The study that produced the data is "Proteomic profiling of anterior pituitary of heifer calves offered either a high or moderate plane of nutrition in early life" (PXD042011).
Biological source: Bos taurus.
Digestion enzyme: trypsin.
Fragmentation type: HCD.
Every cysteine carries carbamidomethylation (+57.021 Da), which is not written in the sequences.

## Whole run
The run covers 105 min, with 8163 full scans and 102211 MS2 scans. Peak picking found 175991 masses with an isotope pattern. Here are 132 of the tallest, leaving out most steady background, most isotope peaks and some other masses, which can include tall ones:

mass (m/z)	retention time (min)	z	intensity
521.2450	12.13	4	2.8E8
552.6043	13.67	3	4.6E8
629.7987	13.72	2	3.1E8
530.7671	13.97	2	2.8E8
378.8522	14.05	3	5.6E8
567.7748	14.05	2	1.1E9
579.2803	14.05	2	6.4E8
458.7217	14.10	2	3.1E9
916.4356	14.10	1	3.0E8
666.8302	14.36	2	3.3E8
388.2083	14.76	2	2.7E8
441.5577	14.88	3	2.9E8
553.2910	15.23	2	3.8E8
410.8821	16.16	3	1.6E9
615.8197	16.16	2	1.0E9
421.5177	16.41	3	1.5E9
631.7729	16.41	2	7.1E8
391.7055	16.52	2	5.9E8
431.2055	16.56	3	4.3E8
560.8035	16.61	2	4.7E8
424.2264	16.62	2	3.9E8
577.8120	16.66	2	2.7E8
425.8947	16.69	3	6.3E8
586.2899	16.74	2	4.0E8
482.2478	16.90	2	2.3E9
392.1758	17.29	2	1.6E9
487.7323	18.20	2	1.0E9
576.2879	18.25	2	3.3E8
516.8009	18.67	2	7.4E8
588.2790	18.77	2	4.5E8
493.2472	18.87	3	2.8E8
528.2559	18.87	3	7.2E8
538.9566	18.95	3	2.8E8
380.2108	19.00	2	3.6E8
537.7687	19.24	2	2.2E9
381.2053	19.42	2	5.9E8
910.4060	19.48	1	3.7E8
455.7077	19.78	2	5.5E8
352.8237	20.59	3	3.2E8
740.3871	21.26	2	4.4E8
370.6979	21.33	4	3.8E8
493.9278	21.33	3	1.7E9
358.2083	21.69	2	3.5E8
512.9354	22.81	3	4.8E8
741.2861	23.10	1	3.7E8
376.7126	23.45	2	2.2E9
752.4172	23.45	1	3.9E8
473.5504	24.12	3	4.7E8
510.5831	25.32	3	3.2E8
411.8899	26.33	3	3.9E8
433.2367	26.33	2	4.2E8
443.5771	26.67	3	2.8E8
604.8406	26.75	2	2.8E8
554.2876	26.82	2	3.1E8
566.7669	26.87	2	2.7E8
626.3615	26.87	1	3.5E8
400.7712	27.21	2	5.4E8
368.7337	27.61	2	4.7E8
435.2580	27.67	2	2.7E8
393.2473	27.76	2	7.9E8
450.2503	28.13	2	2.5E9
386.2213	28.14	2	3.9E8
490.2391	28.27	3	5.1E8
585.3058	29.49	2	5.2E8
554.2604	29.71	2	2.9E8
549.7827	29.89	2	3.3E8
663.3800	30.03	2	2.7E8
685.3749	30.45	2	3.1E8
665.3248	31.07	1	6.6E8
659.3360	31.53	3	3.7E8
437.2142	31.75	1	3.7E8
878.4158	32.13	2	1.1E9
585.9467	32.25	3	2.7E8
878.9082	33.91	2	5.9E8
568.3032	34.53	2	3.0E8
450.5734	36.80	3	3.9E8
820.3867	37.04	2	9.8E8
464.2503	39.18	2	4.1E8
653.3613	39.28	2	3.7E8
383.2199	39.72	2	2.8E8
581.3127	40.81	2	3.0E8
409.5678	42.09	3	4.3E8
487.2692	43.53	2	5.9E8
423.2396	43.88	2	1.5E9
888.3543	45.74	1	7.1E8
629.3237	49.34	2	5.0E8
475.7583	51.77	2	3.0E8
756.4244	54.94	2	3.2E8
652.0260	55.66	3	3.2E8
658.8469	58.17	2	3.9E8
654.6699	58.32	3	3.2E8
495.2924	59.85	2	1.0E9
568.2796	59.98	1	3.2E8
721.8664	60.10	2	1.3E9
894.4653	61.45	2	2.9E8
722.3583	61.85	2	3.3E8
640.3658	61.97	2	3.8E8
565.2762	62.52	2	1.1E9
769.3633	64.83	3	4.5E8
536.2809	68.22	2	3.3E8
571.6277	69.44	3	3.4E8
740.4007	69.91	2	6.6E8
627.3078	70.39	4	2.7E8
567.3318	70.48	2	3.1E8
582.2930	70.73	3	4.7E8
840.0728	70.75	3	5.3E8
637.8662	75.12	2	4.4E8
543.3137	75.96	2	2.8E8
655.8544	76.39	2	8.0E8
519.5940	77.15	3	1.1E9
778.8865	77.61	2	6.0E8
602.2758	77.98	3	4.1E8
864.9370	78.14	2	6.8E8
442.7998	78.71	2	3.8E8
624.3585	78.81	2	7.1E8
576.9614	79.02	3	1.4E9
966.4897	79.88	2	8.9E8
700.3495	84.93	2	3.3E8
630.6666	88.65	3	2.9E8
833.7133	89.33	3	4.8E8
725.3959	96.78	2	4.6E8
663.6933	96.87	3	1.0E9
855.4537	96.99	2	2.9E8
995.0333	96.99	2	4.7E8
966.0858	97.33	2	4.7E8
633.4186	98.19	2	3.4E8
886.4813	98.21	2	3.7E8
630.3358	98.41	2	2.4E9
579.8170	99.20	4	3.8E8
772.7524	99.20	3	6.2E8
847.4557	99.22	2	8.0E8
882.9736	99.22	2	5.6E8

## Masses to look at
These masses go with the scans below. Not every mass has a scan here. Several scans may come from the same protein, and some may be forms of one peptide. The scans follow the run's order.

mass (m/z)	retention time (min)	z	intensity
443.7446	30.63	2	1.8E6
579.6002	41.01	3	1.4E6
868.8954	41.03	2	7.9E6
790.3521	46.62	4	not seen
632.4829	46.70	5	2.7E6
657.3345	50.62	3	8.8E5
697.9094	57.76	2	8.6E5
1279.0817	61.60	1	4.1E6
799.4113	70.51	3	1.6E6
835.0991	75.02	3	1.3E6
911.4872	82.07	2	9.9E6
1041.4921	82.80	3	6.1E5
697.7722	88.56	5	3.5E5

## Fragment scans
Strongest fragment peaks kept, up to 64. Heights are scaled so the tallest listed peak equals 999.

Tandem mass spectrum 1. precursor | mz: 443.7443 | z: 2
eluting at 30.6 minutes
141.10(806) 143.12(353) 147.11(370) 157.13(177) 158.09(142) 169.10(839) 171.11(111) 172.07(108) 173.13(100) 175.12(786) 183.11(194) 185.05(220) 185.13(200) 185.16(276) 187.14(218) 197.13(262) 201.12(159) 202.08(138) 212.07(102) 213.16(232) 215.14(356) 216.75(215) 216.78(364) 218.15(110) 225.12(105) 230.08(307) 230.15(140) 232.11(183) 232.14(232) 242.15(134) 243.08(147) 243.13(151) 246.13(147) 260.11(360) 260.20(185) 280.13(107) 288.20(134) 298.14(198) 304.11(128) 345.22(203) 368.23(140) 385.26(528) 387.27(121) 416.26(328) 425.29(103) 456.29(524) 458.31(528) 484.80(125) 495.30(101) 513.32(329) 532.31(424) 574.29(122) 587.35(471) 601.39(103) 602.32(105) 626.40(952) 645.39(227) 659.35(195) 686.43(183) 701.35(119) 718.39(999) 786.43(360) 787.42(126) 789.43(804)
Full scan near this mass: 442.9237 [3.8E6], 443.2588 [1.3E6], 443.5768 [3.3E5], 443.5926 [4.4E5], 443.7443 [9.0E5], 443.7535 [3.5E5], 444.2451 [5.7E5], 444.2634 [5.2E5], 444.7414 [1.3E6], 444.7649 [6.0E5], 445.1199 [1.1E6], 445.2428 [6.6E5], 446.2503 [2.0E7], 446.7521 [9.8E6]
Fragment matches: y1 175.12, y2 288.20, y3 387.27, y4 458.31, y5 587.35, y6 718.39, y7 789.43, b2 169.10, y1-17 158.09, a2 141.10
Peptide: PAMEAVIR, near certain, 99%

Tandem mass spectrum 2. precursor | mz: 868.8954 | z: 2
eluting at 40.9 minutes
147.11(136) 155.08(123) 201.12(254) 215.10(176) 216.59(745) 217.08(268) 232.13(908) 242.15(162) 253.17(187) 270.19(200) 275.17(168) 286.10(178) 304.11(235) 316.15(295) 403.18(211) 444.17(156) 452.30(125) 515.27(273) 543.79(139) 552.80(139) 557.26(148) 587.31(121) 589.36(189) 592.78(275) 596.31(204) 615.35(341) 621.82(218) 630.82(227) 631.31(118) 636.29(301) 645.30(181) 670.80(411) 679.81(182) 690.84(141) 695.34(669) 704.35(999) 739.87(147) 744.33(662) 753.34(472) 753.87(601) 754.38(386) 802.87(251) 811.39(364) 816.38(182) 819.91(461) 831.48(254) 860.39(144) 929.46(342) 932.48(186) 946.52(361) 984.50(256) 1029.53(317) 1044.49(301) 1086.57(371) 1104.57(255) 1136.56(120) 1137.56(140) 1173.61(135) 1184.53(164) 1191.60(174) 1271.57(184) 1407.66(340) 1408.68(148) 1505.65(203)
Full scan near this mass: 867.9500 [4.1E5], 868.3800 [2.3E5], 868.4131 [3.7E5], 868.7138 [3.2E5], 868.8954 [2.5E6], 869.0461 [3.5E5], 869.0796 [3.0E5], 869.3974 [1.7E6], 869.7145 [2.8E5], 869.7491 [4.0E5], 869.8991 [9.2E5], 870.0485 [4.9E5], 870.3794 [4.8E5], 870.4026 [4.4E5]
Fragment matches: y2 232.13, b2 270.19, b6 816.38, b7 929.46, b8 1044.49, b11^2 645.30, b13 1505.65, b13^2 753.34, b14^2 802.87, y2-17 215.10, b2-17 253.17, b4-98 452.30, b5-98 589.36, b7-98 831.48, b8-98 946.52, b9-18^2 557.26, b10-98 1104.57, b10-98^2 552.80, b10-18^2 592.78, b11-18 1271.57, b11-98^2 596.31, b11-18^2 636.29, b12-18^2 679.81, b13-98^2 704.35, b13-18^2 744.33, precursor-98^2 819.91, precursor-17^2 860.39, internal SE 217.08, internal LDS 316.15, internal SSEV 403.18
Peptide: IRIS(ph)HELDSASSEVN, near certain, 98%

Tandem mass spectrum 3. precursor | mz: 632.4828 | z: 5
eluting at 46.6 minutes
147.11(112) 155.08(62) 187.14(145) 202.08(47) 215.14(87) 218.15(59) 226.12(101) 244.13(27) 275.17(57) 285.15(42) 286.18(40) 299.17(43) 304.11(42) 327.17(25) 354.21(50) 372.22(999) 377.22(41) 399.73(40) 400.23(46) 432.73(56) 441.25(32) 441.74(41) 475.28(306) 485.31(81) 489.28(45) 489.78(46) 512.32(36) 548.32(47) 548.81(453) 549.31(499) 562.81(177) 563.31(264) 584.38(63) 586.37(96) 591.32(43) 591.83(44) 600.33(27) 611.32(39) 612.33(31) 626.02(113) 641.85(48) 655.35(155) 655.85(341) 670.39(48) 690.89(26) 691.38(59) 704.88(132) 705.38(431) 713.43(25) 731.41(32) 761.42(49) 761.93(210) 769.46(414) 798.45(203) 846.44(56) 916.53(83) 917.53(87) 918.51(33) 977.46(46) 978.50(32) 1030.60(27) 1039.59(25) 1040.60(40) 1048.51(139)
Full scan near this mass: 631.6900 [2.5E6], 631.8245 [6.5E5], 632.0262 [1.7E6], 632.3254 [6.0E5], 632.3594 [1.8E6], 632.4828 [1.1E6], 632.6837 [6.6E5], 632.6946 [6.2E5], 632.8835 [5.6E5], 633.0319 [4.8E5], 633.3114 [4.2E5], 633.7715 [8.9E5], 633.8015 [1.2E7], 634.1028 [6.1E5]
Fragment matches: y1 147.11, b2 202.08
Peptide: SNVQSPDATEEDFTSHIESEEMHDAPKK, toss-up, 60% / anything else, toss-up, 40%

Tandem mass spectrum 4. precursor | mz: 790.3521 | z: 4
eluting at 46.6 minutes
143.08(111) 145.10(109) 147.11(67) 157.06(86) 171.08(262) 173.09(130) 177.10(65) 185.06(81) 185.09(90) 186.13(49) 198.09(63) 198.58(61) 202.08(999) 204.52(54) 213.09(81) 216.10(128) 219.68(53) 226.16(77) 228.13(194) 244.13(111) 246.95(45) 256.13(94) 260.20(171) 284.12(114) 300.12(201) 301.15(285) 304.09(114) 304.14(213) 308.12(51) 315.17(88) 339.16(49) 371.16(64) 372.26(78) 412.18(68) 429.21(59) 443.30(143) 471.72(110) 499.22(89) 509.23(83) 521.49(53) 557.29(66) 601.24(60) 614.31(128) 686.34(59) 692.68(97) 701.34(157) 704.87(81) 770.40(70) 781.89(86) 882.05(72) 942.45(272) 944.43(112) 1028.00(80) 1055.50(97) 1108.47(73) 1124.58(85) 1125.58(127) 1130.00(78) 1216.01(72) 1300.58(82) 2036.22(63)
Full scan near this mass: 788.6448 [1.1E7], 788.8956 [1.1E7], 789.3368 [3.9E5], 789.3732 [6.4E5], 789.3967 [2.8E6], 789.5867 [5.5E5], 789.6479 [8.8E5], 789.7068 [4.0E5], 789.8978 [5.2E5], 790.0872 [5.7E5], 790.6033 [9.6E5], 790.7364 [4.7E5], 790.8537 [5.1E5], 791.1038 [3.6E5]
Fragment matches: y1 147.11, y3 372.26, y4 443.30, y11 1300.58, y19^2 1130.00, b2 202.08, b3 301.15, b4 429.21, b2-17 185.06, b3-17 284.12, b4-17 412.18, b5-17 499.22, internal SPD 300.12, internal VQS 315.17, internal SPDA 371.16
Peptide: SNVQSPDATEEDFTSHIESEEMHDAPKK, very likely, 90%

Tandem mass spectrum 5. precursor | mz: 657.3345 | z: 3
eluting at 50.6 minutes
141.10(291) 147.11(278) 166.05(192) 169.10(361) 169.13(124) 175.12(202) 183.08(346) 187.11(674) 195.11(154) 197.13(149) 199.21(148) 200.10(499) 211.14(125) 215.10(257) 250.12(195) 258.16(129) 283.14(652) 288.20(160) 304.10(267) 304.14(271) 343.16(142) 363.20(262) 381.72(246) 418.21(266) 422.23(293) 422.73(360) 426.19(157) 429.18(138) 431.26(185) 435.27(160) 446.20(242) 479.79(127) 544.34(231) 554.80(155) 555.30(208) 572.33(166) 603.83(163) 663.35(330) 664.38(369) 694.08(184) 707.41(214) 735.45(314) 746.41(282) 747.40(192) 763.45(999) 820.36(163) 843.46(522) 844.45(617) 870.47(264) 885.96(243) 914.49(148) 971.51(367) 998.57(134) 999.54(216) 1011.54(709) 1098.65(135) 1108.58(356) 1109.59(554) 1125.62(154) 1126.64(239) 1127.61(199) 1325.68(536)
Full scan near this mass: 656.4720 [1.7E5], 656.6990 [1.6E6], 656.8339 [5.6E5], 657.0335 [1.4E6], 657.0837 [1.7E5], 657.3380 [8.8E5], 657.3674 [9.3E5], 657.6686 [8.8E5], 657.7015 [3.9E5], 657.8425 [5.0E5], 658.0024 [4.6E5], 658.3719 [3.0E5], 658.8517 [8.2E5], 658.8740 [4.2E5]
Fragment matches: y1 175.12, y2 288.20, y3 435.27, y4 572.33, y9 1127.61, y11 1325.68, y11^2 663.35, y15^2 885.96, b2 200.10, y4-17 555.30, y9-18 1109.59, b2-17 183.08, internal PAN 283.14, internal PANY 446.20
Peptide: AQPANYPTEGQQLHFLR, near certain, 99%
Probable co-eluting peptide: DVQTYYGQVLK [z=2] - y1 147.11, b2 215.10, b3 343.16, y5 544.34, y6 707.41, y7 870.47, y8 971.51

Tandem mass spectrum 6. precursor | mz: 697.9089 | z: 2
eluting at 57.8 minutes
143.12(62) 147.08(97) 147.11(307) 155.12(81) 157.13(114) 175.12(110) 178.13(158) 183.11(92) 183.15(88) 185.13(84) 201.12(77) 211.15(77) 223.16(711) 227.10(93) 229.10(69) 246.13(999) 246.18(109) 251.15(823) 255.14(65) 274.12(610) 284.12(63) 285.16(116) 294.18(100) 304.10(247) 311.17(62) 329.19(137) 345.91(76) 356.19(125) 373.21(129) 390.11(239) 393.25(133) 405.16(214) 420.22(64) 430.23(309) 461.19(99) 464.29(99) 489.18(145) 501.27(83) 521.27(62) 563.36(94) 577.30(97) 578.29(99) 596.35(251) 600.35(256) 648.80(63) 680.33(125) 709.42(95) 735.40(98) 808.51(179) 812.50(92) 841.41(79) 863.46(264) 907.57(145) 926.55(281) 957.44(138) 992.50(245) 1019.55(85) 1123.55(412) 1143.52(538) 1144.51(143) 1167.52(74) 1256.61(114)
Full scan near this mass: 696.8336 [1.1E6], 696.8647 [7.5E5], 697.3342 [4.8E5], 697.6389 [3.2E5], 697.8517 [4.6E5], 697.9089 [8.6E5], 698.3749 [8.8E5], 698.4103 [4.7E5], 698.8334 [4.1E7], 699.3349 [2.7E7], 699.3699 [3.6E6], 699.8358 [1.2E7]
Fragment matches: y1 175.12, y3 329.19, y5 501.27, y6 600.35, y8 812.50, y9 926.55, b2 185.13, b4 356.19, a2 157.13
Peptide: LANGINIVVATPGR, very likely, 90%
Probable co-eluting peptide: CLMEGAGDVAFVK [z=2] - y1 147.11, y2 246.18, b2 274.12, b3 405.16, y4 464.29, y5 563.36, y7 735.40, y9 863.46, y10 992.50, y11 1123.55

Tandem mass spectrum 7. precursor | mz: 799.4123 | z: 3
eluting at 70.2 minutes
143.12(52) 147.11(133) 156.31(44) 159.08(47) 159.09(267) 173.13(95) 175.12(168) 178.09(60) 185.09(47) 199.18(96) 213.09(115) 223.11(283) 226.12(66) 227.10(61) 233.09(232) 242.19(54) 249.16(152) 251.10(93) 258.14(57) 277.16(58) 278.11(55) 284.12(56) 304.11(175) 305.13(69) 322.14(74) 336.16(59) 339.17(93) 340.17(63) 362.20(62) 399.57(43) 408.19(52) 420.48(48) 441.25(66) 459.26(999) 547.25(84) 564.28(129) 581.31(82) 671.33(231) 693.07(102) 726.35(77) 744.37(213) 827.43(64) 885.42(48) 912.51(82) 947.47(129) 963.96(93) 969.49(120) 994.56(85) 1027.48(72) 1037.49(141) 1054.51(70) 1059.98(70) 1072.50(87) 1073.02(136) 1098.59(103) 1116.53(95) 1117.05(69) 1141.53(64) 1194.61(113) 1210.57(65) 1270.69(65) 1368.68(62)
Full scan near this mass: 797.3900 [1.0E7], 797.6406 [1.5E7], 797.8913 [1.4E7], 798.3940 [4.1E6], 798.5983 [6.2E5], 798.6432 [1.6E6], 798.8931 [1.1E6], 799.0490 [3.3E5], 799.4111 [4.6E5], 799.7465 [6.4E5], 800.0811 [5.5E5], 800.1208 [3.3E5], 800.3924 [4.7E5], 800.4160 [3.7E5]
Fragment matches: y1 147.11, y3 362.20, y4 459.26, y6 671.33, y8 912.51, y9 1098.59, y11 1270.69, b3 339.17, b5 581.31, b6 744.37, b9 1027.48, b17^2 969.49, y2-17 258.14, y4-18 441.25, b3-17 322.14, b5-17 564.28, b6-18 726.35, b20-17^2 1117.05, internal PS 185.09, internal PD 213.09, internal LK 242.19, internal PDA 284.12, W immonium 159.09
Peptide: (pyro)-QLNNKYPDAVATWLKPDPSQK, near certain, 99%

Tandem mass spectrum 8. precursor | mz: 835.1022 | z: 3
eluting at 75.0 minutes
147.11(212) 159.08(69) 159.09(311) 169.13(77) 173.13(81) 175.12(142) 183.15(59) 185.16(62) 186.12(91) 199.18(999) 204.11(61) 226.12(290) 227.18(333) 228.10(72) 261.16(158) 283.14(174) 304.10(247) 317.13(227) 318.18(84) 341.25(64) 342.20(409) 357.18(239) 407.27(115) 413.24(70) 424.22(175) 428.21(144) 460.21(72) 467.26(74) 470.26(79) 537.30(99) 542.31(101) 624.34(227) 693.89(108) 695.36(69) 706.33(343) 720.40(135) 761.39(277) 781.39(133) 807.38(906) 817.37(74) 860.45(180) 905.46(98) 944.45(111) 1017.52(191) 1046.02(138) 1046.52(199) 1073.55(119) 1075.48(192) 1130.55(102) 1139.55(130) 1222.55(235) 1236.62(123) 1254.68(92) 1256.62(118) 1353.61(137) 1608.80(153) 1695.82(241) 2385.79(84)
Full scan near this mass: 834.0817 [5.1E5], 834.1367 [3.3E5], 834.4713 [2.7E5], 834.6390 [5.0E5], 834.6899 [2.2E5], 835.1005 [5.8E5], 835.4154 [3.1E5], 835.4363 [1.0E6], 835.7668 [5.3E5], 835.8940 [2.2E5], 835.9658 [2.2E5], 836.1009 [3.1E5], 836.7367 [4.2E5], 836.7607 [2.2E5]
Fragment matches: y1 147.11, y2 261.16, y3 424.22, y4 537.30, y5 624.34, y6 761.39, y7 860.45, y9 1073.55, y10 1236.62, y14 1608.80, y15 1695.82, y18^2 1017.52, y19^2 1046.02, b2 227.18, b3 342.20, b4 413.24, b5 470.26, b7 695.36, y21-17^2 1130.55, a2 199.18, internal PQ 226.12, internal GPQ 283.14, internal IDAG 357.18, y19^2 iso1 1046.52
Peptide: IIDAGPQLSGSLDYNVVHSLYNK, near certain, 99%

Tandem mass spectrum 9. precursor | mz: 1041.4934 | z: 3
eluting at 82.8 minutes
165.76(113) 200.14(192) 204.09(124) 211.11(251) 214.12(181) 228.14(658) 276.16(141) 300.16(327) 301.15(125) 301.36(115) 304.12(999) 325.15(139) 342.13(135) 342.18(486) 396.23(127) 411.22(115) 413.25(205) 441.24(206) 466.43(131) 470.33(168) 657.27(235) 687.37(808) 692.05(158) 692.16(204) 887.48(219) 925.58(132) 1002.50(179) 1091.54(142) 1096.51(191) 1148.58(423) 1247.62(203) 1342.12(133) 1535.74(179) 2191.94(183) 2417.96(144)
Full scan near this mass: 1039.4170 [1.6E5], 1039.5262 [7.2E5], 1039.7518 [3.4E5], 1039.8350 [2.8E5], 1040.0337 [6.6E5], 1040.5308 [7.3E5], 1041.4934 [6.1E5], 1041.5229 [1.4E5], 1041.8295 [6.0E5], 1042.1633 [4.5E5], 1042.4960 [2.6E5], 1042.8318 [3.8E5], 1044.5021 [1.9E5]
Fragment matches: y2 276.16, y6 687.37, y8 887.48, y9 1002.50, y14 1535.74, y20^2 1096.51, b2 228.14, b3 342.18, b4 441.24, b2-17 211.11, b3-17 325.15, a2 200.14, a4 413.25, internal NV 214.12, internal PEDSLD 657.27
Peptide: VQNVEDFVPEDSLDGSFLEDTVPAKDEK, very likely, 90%

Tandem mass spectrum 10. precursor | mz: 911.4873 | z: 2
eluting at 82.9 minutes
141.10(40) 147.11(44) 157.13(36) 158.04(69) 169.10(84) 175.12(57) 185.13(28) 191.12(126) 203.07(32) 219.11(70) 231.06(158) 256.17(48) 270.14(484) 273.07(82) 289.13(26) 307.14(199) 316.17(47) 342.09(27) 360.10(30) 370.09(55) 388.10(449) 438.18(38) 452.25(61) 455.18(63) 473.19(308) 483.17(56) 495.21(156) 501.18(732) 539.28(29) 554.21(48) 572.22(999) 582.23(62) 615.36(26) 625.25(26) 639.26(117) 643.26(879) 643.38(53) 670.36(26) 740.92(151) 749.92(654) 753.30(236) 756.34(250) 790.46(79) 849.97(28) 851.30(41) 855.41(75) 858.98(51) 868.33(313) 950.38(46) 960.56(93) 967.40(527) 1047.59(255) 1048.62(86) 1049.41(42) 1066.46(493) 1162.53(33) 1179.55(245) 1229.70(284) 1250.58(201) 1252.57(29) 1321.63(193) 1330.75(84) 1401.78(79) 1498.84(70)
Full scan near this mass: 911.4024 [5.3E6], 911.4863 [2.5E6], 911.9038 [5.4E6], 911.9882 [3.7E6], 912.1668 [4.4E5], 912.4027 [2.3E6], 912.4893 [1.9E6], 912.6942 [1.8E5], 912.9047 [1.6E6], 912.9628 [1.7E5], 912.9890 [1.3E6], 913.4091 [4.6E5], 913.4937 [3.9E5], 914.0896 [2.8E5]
Fragment matches: y1 175.12, y7 790.46, y9 960.56, y10 1047.59, y12-18 1229.70, y12-18^2 615.36
Peptide: GAFPAMSLSGLFANAVLR, toss-up, 55% / anything else, toss-up, 45%

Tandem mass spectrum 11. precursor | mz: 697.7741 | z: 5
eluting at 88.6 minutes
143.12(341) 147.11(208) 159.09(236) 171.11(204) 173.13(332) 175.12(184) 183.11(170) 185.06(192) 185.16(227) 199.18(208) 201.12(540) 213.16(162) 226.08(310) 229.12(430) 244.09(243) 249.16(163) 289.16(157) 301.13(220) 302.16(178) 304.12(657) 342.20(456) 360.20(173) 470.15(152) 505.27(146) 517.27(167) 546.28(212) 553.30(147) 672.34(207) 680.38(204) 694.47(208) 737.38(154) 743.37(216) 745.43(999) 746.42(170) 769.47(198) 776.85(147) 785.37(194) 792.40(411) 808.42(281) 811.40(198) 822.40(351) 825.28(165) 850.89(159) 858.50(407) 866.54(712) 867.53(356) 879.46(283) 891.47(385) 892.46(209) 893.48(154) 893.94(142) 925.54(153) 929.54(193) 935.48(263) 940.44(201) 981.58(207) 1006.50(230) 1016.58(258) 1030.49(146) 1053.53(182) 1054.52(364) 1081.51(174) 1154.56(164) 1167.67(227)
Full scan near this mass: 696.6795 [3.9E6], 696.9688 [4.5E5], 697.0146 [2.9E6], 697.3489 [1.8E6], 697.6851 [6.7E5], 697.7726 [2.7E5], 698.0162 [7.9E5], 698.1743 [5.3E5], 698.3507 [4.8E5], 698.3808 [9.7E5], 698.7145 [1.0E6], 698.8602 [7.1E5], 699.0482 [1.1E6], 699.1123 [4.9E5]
Fragment matches: no assignments
Peptide: none found

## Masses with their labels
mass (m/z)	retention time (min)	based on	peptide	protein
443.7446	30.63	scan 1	PAMEAVIR	NIBAN2
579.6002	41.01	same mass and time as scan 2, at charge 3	IRIS(ph)HELDSASSEVN	SPP1 (or a close relative)
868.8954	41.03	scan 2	IRIS(ph)HELDSASSEVN	SPP1 (or a close relative)
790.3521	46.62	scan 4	SNVQSPDATEEDFTSHIESEEMHDAPKK	SPP1
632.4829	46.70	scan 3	SNVQSPDATEEDFTSHIESEEMHDAPKK (uncertain)	SPP1, if the peptide is right
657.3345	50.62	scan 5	AQPANYPTEGQQLHFLR	CHKB
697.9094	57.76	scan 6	LANGINIVVATPGR	DDX18
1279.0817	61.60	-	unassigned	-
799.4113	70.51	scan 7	(pyro)-QLNNKYPDAVATWLKPDPSQK	SPP1 (or a close relative)
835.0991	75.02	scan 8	IIDAGPQLSGSLDYNVVHSLYNK	FAM91A1
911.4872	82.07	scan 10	GAFPAMSLSGLFANAVLR (uncertain)	GH1, if the peptide is right
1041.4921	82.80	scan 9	VQNVEDFVPEDSLDGSFLEDTVPAKDEK	RABL6
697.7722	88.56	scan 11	unassigned	-

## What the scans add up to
- Scans 2, 4 and 7: 3 peptides of Osteopontin (SPP1, P31096). These scans cover residues 31-51, 170-197 and 264-278 of its 278 residues. 2 of the peptides could also come from a close relative. Scan 3 may belong here too.